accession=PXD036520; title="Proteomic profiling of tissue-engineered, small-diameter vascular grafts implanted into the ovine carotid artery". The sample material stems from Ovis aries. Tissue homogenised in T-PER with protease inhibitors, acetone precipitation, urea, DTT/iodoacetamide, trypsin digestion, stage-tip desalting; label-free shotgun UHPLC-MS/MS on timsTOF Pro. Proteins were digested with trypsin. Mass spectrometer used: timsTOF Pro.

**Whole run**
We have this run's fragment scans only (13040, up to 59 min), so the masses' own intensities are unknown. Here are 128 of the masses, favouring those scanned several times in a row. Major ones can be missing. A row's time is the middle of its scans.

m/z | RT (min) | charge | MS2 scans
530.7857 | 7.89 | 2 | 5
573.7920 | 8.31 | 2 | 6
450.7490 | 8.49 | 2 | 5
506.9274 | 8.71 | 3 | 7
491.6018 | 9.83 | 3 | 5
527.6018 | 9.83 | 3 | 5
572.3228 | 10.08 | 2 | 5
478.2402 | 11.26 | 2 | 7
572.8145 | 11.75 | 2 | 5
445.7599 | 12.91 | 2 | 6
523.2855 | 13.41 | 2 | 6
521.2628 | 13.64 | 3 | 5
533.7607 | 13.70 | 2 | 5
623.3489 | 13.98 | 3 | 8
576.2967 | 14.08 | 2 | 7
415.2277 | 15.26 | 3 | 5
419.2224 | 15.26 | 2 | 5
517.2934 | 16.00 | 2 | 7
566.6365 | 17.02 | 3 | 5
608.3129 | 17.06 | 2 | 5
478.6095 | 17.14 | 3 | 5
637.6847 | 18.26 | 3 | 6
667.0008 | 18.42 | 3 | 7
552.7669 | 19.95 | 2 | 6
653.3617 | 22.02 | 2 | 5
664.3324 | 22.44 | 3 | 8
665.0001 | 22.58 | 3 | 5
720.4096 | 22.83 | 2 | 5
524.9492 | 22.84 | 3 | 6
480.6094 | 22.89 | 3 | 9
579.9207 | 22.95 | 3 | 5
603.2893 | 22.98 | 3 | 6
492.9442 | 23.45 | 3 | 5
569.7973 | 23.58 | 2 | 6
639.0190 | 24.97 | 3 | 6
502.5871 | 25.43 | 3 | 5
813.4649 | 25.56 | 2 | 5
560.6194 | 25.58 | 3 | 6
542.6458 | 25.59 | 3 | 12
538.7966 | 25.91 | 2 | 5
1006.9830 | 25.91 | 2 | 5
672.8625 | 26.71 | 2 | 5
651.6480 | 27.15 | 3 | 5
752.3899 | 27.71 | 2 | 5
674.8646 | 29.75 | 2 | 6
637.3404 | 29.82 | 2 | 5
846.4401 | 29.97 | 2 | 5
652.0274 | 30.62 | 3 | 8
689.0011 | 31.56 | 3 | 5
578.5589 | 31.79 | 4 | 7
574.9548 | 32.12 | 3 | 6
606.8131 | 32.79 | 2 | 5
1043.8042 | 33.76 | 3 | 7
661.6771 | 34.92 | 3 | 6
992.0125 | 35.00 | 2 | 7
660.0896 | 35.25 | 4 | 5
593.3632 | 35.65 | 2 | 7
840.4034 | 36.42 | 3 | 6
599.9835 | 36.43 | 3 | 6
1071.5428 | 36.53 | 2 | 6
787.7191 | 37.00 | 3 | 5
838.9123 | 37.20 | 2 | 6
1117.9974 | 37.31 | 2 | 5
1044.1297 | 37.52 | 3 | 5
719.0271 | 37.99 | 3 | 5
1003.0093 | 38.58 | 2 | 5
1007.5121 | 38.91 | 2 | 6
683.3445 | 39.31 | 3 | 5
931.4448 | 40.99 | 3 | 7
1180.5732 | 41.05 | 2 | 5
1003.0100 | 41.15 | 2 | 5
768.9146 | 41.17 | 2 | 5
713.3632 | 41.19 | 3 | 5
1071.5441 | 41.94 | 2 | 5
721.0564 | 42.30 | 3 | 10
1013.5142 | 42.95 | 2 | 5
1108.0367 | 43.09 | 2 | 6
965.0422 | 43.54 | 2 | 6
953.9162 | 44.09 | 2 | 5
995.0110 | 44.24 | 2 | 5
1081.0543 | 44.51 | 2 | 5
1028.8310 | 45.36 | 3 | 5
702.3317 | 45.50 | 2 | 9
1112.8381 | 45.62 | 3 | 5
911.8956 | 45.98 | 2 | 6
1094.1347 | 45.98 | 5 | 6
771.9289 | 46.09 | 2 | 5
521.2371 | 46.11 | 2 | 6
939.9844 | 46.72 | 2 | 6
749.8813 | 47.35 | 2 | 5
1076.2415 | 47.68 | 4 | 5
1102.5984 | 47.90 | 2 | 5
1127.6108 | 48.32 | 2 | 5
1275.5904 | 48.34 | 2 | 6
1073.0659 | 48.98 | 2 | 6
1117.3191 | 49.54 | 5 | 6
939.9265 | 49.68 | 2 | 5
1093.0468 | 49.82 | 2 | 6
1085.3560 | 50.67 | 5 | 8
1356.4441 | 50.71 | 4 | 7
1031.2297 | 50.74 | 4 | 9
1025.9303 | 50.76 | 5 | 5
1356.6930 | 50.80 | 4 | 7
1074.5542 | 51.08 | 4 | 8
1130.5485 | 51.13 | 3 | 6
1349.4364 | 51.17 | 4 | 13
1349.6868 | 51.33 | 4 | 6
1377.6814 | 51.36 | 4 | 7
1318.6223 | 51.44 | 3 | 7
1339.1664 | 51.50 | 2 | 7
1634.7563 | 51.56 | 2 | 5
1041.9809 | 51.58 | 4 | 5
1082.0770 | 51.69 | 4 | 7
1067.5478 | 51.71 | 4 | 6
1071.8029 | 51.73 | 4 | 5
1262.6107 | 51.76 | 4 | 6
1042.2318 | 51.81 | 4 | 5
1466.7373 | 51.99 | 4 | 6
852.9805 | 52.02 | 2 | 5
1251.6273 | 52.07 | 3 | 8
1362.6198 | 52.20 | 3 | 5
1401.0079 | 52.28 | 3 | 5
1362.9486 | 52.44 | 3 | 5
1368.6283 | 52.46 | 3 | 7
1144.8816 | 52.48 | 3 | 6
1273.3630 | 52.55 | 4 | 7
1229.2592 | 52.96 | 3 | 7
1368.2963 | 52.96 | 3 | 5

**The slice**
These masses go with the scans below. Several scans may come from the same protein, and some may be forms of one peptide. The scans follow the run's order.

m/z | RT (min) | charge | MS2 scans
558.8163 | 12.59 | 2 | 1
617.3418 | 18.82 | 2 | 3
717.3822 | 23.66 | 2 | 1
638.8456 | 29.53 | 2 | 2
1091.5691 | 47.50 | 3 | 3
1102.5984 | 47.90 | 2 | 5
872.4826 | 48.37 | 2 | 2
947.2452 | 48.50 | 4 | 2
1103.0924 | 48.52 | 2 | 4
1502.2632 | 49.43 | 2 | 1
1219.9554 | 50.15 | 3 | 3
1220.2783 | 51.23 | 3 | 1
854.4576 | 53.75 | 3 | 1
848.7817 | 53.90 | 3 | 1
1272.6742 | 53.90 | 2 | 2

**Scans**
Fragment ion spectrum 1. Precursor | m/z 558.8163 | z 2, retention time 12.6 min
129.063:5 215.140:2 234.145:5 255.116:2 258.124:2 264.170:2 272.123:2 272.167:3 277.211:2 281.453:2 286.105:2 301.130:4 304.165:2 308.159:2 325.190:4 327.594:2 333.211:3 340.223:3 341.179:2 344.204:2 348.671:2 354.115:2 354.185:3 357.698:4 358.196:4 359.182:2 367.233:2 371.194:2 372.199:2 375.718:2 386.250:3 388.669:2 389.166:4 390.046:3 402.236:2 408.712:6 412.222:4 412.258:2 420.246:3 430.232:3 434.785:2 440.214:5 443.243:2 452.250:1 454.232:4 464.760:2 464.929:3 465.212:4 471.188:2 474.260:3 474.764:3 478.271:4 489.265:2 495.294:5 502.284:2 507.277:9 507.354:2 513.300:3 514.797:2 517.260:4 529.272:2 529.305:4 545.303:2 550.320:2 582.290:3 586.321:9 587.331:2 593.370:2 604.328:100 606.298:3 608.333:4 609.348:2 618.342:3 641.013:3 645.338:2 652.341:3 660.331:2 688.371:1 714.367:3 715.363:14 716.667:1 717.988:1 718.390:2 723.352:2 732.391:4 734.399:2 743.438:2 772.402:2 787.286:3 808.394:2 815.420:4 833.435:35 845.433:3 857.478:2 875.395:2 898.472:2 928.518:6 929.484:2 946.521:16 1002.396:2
Ions assigned: 215.140 is int. LT, 234.145 is y2, 272.123 is int. PSS, 333.211 is y3, 357.698 is y7-18^2, 367.233 is b4-18, 371.194 is int. PSSV, 402.236 is y4-18, 408.712 is y8-17^2, 420.246 is y4, 464.760 is y9-18^2, 489.265 is y5-18, 495.294 is b5-18, 507.277 is y5, 513.300 is b5, 586.321 is y6-18, 604.328 is y6, 714.367 is y7-18, 715.363 is y7-17, 732.391 is y7, 815.420 is y8-18, 833.435 is y8, 928.518 is y9-18, 929.484 is y9-17, 946.521 is y9
Suggested sequence: AVLTQPSSVSK [99%]
From: a variant or close relative of Uncharacterized protein (A0AC11CP74)

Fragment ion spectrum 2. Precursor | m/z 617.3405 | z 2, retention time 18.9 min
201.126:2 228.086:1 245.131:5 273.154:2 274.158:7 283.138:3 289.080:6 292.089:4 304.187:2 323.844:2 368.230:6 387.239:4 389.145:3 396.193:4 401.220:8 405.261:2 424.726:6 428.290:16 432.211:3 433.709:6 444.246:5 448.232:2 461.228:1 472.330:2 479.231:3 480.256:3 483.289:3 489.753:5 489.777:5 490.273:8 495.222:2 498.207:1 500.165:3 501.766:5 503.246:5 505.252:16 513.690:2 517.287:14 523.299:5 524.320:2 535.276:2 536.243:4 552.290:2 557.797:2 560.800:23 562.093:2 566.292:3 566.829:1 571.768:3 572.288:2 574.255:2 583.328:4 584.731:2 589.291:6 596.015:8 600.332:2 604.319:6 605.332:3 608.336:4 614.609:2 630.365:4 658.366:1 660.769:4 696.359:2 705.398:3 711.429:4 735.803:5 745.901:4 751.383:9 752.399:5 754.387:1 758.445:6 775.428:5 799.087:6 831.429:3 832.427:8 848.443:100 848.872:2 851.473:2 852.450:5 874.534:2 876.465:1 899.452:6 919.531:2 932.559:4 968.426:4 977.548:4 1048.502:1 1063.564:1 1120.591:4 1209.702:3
Ions assigned: 201.126 is b2, 273.154 is int. SGK, 368.230 is b4-18, 401.220 is int. PFVG, 424.726 is y7^2, 448.232 is y3, 480.256 is y8-17^2, 483.289 is b5, 505.252 is y4, 517.287 is y9^2, 552.290 is y10-17^2, 560.800 is y10^2, 604.319 is y5, 608.336 is precursor-18^2, 630.365 is b6, 711.429 is b7-18, 751.383 is y6, 831.429 is y7-17, 848.443 is y7, 1120.591 is y10
Suggested sequence: LSGKPFVGC[+57.0215]LR [99%]
From: Uncharacterized protein (LOC114117619, A0AC11D390)

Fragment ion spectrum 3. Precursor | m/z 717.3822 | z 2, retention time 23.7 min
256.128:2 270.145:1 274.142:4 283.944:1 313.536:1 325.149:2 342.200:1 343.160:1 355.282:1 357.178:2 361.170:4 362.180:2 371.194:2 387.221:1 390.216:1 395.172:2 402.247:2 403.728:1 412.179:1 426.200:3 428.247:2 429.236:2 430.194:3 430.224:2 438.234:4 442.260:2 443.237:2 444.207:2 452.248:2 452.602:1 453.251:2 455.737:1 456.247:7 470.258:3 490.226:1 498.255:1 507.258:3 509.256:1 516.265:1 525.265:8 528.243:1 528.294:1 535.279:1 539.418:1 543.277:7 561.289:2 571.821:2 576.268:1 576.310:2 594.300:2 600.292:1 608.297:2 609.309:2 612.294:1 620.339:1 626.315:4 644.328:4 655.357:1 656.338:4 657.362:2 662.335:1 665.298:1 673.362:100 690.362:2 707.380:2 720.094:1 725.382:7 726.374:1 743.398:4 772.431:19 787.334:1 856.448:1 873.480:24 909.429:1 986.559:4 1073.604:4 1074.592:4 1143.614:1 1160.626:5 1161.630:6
Ions assigned: 256.128 is b3-18, 274.142 is b3, 343.160 is b4-18, 361.170 is b4, 371.194 is int. VPSS, 387.221 is int. VSSL, 402.247 is y3, 430.194 is b5-18, 528.294 is y10-18^2, 543.277 is b6-18, 561.289 is b6, 576.310 is y5, 644.328 is b7-18, 655.357 is y6-18, 656.338 is y6-17, 662.335 is b7, 673.362 is y6, 743.398 is b8-18, 772.431 is y7, 856.448 is y8-17, 873.480 is y8, 986.559 is y9, 1073.604 is y10, 1160.626 is y11, 1161.630 is y11 iso1
Suggested sequence: SSVSSLTVPSSNIR [99%]
From: Uncharacterized protein (LOC114117619, A0AC11D390)

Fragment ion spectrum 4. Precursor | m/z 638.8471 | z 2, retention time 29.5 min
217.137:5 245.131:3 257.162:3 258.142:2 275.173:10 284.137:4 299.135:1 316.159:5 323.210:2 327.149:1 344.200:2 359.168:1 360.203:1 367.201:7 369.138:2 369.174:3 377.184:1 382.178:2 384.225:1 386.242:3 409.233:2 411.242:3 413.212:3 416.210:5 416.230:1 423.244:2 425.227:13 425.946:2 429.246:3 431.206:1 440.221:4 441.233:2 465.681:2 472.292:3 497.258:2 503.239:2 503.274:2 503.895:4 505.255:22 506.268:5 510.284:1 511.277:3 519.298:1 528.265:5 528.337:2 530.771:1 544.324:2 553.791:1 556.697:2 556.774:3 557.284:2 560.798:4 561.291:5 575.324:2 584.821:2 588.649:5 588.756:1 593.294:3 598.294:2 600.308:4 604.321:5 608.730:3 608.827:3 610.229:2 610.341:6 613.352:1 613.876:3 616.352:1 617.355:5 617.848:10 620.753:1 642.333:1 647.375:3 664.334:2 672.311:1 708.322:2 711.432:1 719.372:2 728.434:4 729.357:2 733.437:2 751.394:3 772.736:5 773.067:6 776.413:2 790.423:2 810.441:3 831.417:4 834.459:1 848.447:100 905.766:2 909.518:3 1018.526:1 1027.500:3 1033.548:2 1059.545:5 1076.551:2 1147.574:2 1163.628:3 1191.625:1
Relative to scan 2, this peptide measures about 43.01 Da heavier. Recurring here: scan 2's y4, y5, y6 and y7.
Ions assigned: 258.142 is b3, 316.159 is int. SGK[+43.0058], 411.242 is b4-18, 413.212 is int. SGK[+43.0058]P, 416.210 is y7-17^2, 416.230 is int. K[+43.0058]PF, 429.246 is b4, 431.206 is y3-17, 505.255 is y4, 510.284 is y8^2, 604.321 is y5, 751.394 is y6, 831.417 is y7-17, 848.447 is y7, 1059.545 is y9-17, 1076.551 is y9
Suggested sequence: LSGK[+43.0058]PFVGC[+57.0215]LR [60%]; alternatively [+43.0058]-LSGKPFVGC[+57.0215]LR [25%]
Same sequence; the site is what is uncertain.
From: Uncharacterized protein (LOC114117619, A0AC11D390)

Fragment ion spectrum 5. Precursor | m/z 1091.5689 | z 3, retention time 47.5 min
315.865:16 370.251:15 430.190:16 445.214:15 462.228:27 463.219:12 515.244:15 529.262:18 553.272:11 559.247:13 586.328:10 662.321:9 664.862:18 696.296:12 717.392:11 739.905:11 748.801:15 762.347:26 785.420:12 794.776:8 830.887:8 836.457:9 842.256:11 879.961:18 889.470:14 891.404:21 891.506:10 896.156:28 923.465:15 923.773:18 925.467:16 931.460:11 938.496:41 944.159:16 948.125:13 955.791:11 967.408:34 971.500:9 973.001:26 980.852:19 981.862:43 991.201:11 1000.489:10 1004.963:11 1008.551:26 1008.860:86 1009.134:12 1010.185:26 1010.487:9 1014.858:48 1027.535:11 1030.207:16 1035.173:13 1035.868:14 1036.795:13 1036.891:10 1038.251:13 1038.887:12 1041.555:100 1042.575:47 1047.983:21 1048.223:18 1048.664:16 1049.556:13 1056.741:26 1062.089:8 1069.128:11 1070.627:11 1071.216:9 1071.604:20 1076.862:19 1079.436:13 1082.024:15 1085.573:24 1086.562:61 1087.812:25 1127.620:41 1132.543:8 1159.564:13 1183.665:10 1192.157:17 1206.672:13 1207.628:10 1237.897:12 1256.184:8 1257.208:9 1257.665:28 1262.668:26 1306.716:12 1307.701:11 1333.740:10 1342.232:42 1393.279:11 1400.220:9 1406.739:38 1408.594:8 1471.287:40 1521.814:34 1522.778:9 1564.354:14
Ions assigned: 462.228 is y4, 664.862 is b12^2, 891.404 is y8, 923.465 is y16^2, 973.001 is y17^2, 1062.089 is b19-18^2, 1085.573 is precursor-18^3, 1086.562 is y19^2, 1127.620 is b20^2, 1132.543 is y10, 1256.184 is b22^2, 1306.716 is b23^2, 1342.232 is b24^2
Suggested sequence: IRTIISSSNENLVQNLKETLQETAQETVN [90%]
From: Uncharacterized protein (LOC114117619, A0AC11D390)

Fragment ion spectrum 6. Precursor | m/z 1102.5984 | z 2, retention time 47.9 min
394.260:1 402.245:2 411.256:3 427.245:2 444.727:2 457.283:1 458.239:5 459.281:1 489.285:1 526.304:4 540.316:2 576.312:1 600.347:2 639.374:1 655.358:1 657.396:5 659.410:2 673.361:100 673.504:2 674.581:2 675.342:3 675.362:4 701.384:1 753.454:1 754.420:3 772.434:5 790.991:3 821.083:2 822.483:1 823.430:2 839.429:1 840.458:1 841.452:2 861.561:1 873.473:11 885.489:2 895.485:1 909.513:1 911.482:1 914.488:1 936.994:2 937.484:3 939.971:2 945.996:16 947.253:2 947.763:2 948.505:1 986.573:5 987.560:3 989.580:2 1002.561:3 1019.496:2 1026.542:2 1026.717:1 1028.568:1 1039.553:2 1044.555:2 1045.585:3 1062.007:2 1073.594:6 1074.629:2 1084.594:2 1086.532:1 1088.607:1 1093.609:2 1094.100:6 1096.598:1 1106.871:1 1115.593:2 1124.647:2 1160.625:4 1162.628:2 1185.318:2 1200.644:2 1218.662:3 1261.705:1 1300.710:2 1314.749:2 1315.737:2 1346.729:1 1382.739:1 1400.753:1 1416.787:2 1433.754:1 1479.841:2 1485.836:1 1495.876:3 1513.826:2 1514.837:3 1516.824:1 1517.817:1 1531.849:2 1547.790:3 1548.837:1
Compared with scan 3, the neutral mass is about 770.43 Da heavier. Shared peaks include that scan's y3, y5, y6, y7, y8, y9, y10 and y11. Shifted by that mass: that scan's b3 to 1044.555 (b10 here).
Ions assigned: 402.245 is y3, 411.256 is b4, 457.283 is int. LPFV, 458.239 is int. PFVN, 489.285 is y4, 540.316 is b5-18, 576.312 is y5, 639.374 is b6-18, 655.358 is y6-18, 657.396 is b6, 673.361 is y6, 754.420 is b7-17, 772.434 is y7, 840.458 is b8-18, 841.452 is b8-17, 873.473 is y8, 936.994 is y18-18^2, 937.484 is y18-17^2, 945.996 is y18^2, 986.573 is y9, 1002.561 is y19^2, 1026.542 is b10-18, 1044.555 is b10, 1073.594 is y10, 1093.609 is precursor-18^2, 1094.100 is precursor-17^2, 1160.625 is y11, 1200.644 is b12-18, 1346.729 is y13, 1433.754 is y14, 1513.826 is b15-18, 1514.837 is b15-17, 1531.849 is b15, 1547.790 is y15
Suggested sequence: ISLPFVNSSVSSLTVPSSNIR [99%]
From: Uncharacterized protein (LOC114117619, A0AC11D390)

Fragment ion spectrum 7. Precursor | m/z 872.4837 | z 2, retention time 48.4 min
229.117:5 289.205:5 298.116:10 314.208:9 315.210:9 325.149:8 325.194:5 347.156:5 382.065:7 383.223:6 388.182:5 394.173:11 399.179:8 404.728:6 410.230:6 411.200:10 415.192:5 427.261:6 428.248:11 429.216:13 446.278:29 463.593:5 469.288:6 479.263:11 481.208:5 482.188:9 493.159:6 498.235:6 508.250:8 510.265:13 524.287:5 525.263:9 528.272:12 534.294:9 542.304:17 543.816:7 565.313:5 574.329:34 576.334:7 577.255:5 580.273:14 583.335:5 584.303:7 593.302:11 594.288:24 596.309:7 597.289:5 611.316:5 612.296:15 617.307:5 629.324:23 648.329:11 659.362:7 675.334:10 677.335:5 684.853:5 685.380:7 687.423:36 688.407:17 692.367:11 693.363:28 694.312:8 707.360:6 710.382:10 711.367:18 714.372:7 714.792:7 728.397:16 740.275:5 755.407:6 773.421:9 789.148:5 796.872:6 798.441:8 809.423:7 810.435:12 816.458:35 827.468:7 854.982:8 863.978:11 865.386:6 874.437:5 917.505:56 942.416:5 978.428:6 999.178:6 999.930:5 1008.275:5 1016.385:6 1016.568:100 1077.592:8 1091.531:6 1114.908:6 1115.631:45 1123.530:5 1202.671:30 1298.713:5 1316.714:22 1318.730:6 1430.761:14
Ions assigned: 314.208 is b3, 415.192 is int. NNSV, 428.248 is b4, 446.278 is y4, 524.287 is b5-18, 525.263 is b5-17, 542.304 is b5, 574.329 is y5, 611.316 is b6-18, 612.296 is b6-17, 629.324 is b6, 687.423 is y6, 707.360 is y13-17^2, 710.382 is b7-18, 711.367 is b7-17, 728.397 is b7, 798.441 is y7-18, 810.435 is b8-17, 816.458 is y7, 827.468 is b8, 863.978 is precursor-17^2, 917.505 is y8, 1016.568 is y9, 1115.631 is y10, 1202.671 is y11, 1298.713 is b12, 1316.714 is y12, 1430.761 is y13
Suggested sequence: SLLNNSVVTELQSALR [99%]
From: Uncharacterized protein (LOC114117619, A0AC11D390)

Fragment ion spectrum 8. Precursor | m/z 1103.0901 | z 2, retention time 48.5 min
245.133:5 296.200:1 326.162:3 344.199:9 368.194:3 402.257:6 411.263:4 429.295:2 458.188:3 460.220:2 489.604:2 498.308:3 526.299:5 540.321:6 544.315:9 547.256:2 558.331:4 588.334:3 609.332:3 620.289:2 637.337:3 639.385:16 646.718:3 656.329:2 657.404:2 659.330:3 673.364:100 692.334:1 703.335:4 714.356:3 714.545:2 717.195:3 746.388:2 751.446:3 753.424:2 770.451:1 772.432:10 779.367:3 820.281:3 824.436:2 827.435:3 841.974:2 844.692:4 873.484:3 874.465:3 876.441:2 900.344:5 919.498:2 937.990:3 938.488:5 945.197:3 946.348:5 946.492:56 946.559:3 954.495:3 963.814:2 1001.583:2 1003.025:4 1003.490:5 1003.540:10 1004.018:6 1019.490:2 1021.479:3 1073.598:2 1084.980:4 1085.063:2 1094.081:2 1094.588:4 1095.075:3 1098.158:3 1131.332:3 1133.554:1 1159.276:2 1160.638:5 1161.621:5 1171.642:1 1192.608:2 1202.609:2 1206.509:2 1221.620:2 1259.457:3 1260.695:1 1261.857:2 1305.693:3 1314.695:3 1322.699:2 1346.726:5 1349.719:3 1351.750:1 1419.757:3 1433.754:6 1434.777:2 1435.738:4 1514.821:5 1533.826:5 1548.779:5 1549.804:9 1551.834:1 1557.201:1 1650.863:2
Relative to scan 6, the neutral mass is about 0.98 Da heavier. Recurring here: scan 6's b4, b6, y6, y8, y10, y11 and y13. Shifted by that mass: that scan's y15 to 1548.779.
Ions assigned: 296.200 is b3-18, 344.199 is int. PFV, 411.263 is b4, 540.321 is b5-18, 558.331 is b5, 639.385 is b6-18, 656.329 is y6-17, 657.404 is b6, 673.364 is y6, 772.432 is b7, 824.436 is y16^2, 873.484 is y8, 937.990 is y18-17^2, 938.488 is y18-17^2 iso1, 946.492 is b9, 1003.025 is y19^2, 1073.598 is y10, 1094.081 is precursor-18^2, 1094.588 is precursor-17^2, 1160.638 is y11, 1202.609 is b12-17, 1314.695 is b13-18, 1346.726 is y13, 1433.754 is b14, 1514.821 is b15-18, 1548.779 is y15
Suggested sequence: ISLPFVN[+0.9840]SSVSSLTVPSSNIR [80%]; alternatively none of these [20%]
From: Uncharacterized protein (LOC114117619, A0AC11D390), if the peptide is right

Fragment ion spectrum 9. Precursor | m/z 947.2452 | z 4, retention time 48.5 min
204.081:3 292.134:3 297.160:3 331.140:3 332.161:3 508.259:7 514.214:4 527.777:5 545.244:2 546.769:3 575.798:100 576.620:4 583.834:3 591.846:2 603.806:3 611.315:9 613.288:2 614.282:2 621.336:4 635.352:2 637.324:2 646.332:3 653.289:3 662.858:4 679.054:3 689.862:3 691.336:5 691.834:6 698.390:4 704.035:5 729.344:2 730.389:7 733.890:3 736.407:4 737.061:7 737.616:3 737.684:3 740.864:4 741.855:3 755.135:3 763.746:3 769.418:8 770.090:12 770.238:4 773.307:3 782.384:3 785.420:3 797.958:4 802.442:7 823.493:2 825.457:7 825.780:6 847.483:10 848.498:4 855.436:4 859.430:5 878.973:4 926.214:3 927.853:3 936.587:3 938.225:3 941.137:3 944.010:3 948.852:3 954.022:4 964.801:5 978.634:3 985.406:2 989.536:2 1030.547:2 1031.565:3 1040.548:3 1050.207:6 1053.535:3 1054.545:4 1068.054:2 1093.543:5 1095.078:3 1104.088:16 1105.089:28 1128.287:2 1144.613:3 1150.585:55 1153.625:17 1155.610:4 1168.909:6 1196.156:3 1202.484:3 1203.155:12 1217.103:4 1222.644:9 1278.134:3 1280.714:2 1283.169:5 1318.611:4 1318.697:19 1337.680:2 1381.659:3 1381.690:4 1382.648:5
Ions assigned: 508.259 is y4, 514.214 is int. PADTE, 575.798 is y10^2, 611.315 is y11^2, 621.336 is y5, 662.858 is b12^2, 689.862 is b13-17^2, 691.336 is y12^2, 691.834 is y12^2 iso1, 698.390 is b13^2, 733.890 is b14^2, 736.407 is b21^3, 740.864 is y13^2, 769.418 is b7, 797.958 is b15^2, 802.442 is b23^3, 847.483 is b16^2, 855.436 is y7, 859.430 is y24^3, 1030.547 is b20-18^2, 1053.535 is y9, 1095.078 is b21-18^2, 1104.088 is b21^2, 1144.613 is b22-18^2, 1150.585 is y10, 1153.625 is b22^2, 1203.155 is b23^2, 1283.169 is b24^2, 1318.697 is b25^2, 1381.659 is y12
Suggested sequence: KNNLGELINTLNAAKVPADTEVVC[+57.0215]APPTAYIDFAR [90%]
From: Triosephosphate isomerase (TPI1, A0A6M6R7Y5)

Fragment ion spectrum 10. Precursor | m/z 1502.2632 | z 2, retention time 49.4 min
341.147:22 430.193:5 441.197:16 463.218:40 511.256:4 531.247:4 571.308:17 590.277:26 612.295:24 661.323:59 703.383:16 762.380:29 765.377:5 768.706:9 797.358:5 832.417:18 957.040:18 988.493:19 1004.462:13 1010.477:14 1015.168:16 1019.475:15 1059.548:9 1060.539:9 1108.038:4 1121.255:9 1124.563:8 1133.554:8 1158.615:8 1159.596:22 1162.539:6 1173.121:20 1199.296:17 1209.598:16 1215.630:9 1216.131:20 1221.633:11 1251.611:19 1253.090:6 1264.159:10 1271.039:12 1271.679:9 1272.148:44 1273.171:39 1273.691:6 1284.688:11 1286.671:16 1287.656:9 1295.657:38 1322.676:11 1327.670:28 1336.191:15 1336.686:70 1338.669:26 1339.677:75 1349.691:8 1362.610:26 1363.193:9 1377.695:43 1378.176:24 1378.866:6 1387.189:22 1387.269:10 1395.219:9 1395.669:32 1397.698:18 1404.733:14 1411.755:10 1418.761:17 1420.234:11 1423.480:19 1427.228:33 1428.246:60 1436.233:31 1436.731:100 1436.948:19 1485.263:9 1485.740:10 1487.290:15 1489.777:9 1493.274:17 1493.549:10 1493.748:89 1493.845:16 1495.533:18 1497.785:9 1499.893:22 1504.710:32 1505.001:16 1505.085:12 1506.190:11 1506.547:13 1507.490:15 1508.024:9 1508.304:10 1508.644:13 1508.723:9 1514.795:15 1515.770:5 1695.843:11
Ions assigned: 571.308 is b6-18, 590.277 is y5, 661.323 is y6, 703.383 is b7, 762.380 is y7, 832.417 is b8, 1019.475 is y9, 1059.548 is b10, 1158.615 is b11, 1271.679 is b23^2, 1286.671 is b12, 1327.670 is b24-17^2, 1336.191 is b24^2, 1338.669 is y24^2, 1377.695 is b25-18^2, 1395.219 is y25^2, 1427.228 is b26-18^2, 1436.233 is b26^2, 1436.731 is b26^2 iso1, 1493.274 is precursor-18^2, 1493.748 is precursor-17^2
Suggested sequence: TIISSSNENLVQNLKETLQETAQETVN [99%]
From: Uncharacterized protein (LOC114117619, A0AC11D390)

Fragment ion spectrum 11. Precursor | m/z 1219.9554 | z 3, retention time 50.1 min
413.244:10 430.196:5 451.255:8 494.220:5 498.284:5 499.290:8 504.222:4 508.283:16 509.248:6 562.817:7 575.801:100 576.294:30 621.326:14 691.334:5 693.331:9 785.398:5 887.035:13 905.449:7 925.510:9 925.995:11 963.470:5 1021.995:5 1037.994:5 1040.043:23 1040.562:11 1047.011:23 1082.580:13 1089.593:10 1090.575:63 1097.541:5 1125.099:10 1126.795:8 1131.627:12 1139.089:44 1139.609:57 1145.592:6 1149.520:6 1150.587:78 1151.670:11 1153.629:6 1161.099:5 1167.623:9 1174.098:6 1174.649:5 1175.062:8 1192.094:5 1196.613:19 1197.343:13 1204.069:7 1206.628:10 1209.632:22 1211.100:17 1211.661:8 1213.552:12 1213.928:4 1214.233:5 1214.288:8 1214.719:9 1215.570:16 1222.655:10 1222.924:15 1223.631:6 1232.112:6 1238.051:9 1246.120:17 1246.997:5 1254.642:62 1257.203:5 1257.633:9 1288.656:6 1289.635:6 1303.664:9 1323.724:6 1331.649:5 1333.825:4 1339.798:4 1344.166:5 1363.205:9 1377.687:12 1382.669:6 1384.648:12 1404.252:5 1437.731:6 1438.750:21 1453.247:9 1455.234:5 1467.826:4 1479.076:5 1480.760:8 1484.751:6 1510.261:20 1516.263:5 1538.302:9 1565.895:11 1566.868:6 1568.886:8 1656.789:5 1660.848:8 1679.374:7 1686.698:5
Against scan 9, this peptide measures about 128.11 Da lighter. Recurring here: that scan's y5, y10, y10^2 and y12^2. Shifted by that mass, divided by the ion's charge: scan 9's b21^2 to 1040.043 (b20^2 here), b22^2 to 1089.593 (b21^2 here), b23^2 to 1139.089 (b22^2 here), b25^2 to 1254.642 (b24^2 here).
Ions assigned: 413.244 is int. LGEL, 575.801 is y10^2, 621.326 is y5, 691.334 is y12^2, 905.449 is y16^2, 1037.994 is y19-18^2, 1040.043 is b20^2, 1047.011 is y19^2, 1082.580 is b10, 1089.593 is b21^2, 1139.089 is b22^2, 1150.587 is y10, 1196.613 is b11, 1214.288 is precursor-17^3, 1246.120 is b24-17^2, 1254.642 is b24^2, 1288.656 is y24^2, 1437.731 is b28^2, 1510.261 is b29-18^2, 1565.895 is b15
Suggested sequence: NNLGELINTLNAAKVPADTEVVC[+57.0215]APPTAYIDFAR [90%]
From: Triosephosphate isomerase (TPI1, A0A6M6R7Y5)

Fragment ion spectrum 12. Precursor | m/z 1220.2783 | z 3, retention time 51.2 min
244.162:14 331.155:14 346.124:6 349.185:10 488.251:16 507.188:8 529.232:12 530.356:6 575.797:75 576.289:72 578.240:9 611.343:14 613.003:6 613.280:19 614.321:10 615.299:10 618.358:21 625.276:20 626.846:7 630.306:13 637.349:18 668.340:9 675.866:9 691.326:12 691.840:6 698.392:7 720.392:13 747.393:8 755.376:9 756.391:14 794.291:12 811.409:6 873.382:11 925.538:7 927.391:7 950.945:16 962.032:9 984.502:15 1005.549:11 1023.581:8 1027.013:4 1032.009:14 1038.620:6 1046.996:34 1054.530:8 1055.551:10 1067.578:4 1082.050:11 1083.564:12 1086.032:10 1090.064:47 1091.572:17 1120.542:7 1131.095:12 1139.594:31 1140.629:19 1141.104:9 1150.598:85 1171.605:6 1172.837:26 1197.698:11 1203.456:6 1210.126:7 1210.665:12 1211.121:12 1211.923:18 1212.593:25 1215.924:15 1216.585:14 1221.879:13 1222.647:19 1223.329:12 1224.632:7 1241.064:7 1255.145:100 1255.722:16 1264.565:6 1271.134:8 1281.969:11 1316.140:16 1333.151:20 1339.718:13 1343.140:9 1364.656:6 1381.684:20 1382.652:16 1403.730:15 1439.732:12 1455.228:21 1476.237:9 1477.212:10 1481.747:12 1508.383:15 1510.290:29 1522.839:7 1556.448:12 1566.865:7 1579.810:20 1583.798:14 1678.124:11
Ions assigned: -
Suggested sequence: unassigned

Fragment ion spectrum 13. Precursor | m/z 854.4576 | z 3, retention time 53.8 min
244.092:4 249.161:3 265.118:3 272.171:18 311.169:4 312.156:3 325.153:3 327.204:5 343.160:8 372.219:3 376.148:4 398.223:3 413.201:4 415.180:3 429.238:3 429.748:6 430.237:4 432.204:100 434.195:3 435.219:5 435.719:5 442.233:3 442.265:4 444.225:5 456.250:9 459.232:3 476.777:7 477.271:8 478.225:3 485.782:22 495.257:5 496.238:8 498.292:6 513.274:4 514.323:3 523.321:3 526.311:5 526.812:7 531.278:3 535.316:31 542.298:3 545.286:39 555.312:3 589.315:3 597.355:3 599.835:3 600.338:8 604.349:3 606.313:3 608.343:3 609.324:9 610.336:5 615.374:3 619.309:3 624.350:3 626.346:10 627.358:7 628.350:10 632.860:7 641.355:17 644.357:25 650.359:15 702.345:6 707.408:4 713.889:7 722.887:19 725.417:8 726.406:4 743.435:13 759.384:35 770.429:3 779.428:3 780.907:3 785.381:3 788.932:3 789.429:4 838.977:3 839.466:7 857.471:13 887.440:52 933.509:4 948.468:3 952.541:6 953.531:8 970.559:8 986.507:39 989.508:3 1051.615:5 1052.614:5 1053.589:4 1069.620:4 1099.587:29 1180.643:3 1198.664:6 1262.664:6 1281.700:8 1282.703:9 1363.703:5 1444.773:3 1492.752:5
Ions assigned: 244.092 is int. QD, 265.118 is int. TY, 272.171 is y2, 311.169 is b3-18, 312.156 is b3-17, 327.204 is int. LVN, 343.160 is int. VQD, 413.201 is b4-17, 415.180 is y3-17, 430.237 is b4, 432.204 is y3, 435.219 is y7-18^2, 435.719 is y7-17^2, 442.233 is int. VQDV, 444.225 is y7^2, 477.271 is int. TYLV, 513.274 is b5-18, 531.278 is b5, 545.286 is y4, 626.346 is b6-18, 644.357 is b6, 725.417 is b7-18, 726.406 is b7-17, 743.435 is b7, 759.384 is y6, 839.466 is b8-18, 857.471 is b8, 887.440 is y7, 952.541 is b9-18, 953.531 is b9-17, 970.559 is b9, 986.507 is y8, 1051.615 is b10-18, 1052.614 is b10-17, 1069.620 is b10, 1099.587 is y9, 1180.643 is b11-18, 1198.664 is b11, 1262.664 is y10, 1281.700 is b12-18, 1282.703 is b12-17, 1363.703 is y11, 1444.773 is b13-18, 1492.752 is y12
Suggested sequence: QTVTTLVNLVETYLVQDVLC[+57.0215]PR [99%]
From: Uncharacterized protein (LOC114117619, A0AC11D390)

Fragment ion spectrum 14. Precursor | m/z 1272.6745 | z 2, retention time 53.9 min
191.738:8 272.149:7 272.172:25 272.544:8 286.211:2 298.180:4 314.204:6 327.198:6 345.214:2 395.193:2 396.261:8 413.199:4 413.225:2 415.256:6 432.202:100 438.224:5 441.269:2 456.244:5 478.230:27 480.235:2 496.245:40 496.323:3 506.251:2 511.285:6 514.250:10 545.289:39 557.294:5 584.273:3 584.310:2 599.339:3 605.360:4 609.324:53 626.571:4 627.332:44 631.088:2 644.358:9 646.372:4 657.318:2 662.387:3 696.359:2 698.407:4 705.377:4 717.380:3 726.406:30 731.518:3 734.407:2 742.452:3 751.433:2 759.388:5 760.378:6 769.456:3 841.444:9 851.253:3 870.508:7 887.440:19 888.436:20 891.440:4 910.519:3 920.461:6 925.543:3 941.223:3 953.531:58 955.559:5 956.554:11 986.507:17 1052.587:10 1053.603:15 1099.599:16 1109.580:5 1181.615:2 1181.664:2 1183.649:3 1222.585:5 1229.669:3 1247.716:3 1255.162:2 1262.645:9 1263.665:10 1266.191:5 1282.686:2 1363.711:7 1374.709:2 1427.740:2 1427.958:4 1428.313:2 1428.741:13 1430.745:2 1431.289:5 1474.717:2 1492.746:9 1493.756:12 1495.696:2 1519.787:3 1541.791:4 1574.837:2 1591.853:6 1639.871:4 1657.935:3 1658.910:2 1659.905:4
Compared with scan 13, the neutral mass is about 17.02 Da lighter. Shared peaks include that scan's y4, y6, y7, y8, y9, y10, y11 and y12. Moved by the same mass: that scan's b5 to 514.250, b6 to 627.332, b7 to 726.406, b9 to 953.531, b10 to 1052.587.
Ions assigned: 272.172 is y2, 395.193 is b4-18, 413.199 is b4, 415.256 is int. VTTL, 432.202 is y3, 456.244 is int. NLVE, 496.245 is b5-18, 514.250 is b5, 545.289 is y4, 599.339 is a6, 609.324 is b6-18, 627.332 is b6, 644.358 is y5, 698.407 is a7, 726.406 is b7, 759.388 is y6, 887.440 is y7, 888.436 is y7 iso1, 953.531 is b9, 986.507 is y8, 1052.587 is b10, 1099.599 is y9, 1181.664 is b11, 1262.645 is y10, 1263.665 is precursor-18^2, 1282.686 is b12, 1363.711 is y11, 1427.740 is b13-18, 1428.741 is b13-17, 1474.717 is y12-18, 1492.746 is y12, 1493.756 is y12 iso1, 1541.791 is b14-17, 1639.871 is b15-18, 1657.935 is b15
Suggested sequence: [-17.0265]-QTVTTLVNLVETYLVQDVLC[+57.0215]PR [99%]
From: Uncharacterized protein (LOC114117619, A0AC11D390)

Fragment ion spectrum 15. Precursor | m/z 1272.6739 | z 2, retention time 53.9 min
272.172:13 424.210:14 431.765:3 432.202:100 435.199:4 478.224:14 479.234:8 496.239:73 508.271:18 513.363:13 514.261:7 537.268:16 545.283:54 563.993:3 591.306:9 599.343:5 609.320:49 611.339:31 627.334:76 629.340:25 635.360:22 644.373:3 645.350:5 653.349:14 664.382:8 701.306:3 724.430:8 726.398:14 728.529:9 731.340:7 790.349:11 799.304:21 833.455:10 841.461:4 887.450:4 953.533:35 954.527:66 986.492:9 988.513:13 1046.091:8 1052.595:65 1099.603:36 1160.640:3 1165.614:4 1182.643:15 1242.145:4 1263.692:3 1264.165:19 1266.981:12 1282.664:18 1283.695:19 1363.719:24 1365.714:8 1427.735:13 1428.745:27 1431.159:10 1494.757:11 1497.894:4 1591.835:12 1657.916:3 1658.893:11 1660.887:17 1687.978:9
Same precursor as scan 14 and at about the same time. The peaks in common include scan 14's b15, y2, y3, y4, y7, y8, y9 and y11.
Ions assigned: 272.172 is y2, 432.202 is y3, 496.239 is b5-18, 514.261 is b5, 545.283 is y4, 599.343 is a6, 609.320 is b6-18, 627.334 is b6, 726.398 is b7, 887.450 is y7, 953.533 is b9, 986.492 is y8, 1052.595 is b10, 1099.603 is y9, 1263.692 is precursor-18^2, 1264.165 is precursor-17^2, 1282.664 is b12, 1363.719 is y11, 1427.735 is b13-18, 1428.745 is b13-17, 1591.835 is y13, 1657.916 is b15
Suggested sequence: [-17.0265]-QTVTTLVNLVETYLVQDVLC[+57.0215]PR [99%]
From: Uncharacterized protein (LOC114117619, A0AC11D390)

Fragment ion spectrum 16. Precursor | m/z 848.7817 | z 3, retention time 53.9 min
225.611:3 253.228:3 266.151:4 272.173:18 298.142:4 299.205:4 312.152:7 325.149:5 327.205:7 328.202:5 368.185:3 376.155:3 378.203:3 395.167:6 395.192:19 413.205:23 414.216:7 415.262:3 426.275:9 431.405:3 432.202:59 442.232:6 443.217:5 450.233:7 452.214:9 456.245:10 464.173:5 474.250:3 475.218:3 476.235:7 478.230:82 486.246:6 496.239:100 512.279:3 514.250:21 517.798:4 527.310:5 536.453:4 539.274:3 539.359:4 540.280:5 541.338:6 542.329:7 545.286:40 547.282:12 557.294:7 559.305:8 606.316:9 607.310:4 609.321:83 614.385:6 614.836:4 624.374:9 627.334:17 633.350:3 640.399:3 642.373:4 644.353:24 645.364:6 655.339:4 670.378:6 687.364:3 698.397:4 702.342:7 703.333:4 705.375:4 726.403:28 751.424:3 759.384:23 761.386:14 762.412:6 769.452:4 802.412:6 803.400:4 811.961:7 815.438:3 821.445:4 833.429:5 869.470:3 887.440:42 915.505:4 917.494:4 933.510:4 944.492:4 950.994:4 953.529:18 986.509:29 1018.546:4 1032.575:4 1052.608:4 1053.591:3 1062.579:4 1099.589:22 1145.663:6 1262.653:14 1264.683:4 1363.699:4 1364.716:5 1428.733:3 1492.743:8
The same neutral mass as scan 15, in a different charge state and at about the same time. Recurring here: scan 15's b10, y2, y3, y4, y7, y8, y9 and y11.
Ions assigned: 272.173 is y2, 312.152 is b3, 327.205 is int. LVN, 378.203 is int. TYL, 395.192 is b4-18, 413.205 is b4, 432.202 is y3, 442.232 is int. VQDV, 456.245 is int. NLVE, 496.239 is b5-18, 514.250 is b5, 545.286 is y4, 609.321 is b6-18, 627.334 is b6, 644.353 is y5, 726.403 is b7, 759.384 is y6, 887.440 is y7, 950.994 is y16-17^2, 953.529 is b9, 986.509 is y8, 1052.608 is b10, 1099.589 is y9, 1262.653 is y10, 1264.683 is b12-18, 1363.699 is y11, 1428.733 is b13-17, 1492.743 is y12
Suggested sequence: [-17.0265]-QTVTTLVNLVETYLVQDVLC[+57.0215]PR [99%]
From: Uncharacterized protein (LOC114117619, A0AC11D390)

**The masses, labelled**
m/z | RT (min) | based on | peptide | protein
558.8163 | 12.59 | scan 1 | AVLTQPSSVSK | a variant or close relative of Uncharacterized protein (A0AC11CP74)
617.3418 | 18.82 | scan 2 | LSGKPFVGC[+57.0215]LR | Uncharacterized protein (A0AC11D390)
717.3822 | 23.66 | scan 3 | SSVSSLTVPSSNIR | Uncharacterized protein (A0AC11D390)
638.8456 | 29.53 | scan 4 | LSGK[+43.0058]PFVGC[+57.0215]LR (site uncertain) | Uncharacterized protein (A0AC11D390)
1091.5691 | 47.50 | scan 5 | IRTIISSSNENLVQNLKETLQETAQETVN | Uncharacterized protein (A0AC11D390)
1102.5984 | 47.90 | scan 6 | ISLPFVNSSVSSLTVPSSNIR | Uncharacterized protein (A0AC11D390)
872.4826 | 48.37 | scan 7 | SLLNNSVVTELQSALR | Uncharacterized protein (A0AC11D390)
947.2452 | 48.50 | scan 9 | KNNLGELINTLNAAKVPADTEVVC[+57.0215]APPTAYIDFAR | TPI1
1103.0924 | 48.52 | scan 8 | ISLPFVN[+0.9840]SSVSSLTVPSSNIR (uncertain) | Uncharacterized protein (A0AC11D390), if the peptide is right
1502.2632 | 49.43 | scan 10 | TIISSSNENLVQNLKETLQETAQETVN | Uncharacterized protein (A0AC11D390)
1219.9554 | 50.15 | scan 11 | NNLGELINTLNAAKVPADTEVVC[+57.0215]APPTAYIDFAR | TPI1
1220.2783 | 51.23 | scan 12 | unknown | -
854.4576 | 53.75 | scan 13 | QTVTTLVNLVETYLVQDVLC[+57.0215]PR | Uncharacterized protein (A0AC11D390)
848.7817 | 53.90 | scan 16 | [-17.0265]-QTVTTLVNLVETYLVQDVLC[+57.0215]PR | Uncharacterized protein (A0AC11D390)
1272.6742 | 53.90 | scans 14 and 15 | [-17.0265]-QTVTTLVNLVETYLVQDVLC[+57.0215]PR | Uncharacterized protein (A0AC11D390)

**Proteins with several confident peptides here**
- Scans 2, 3, 4, 5, 6, 7, 10, 13, 14, 15 and 16: 7 peptides of Uncharacterized protein (LOC114117619, A0AC11D390). These scans cover residues 89-104, 159-169 and 257-328 of its 328 residues. Scan 8 may belong here too.
- Scans 9 and 11: 2 peptides of Triosephosphate isomerase (TPI1, A0A6M6R7Y5). These scans cover residues 56-90 of its 286 residues.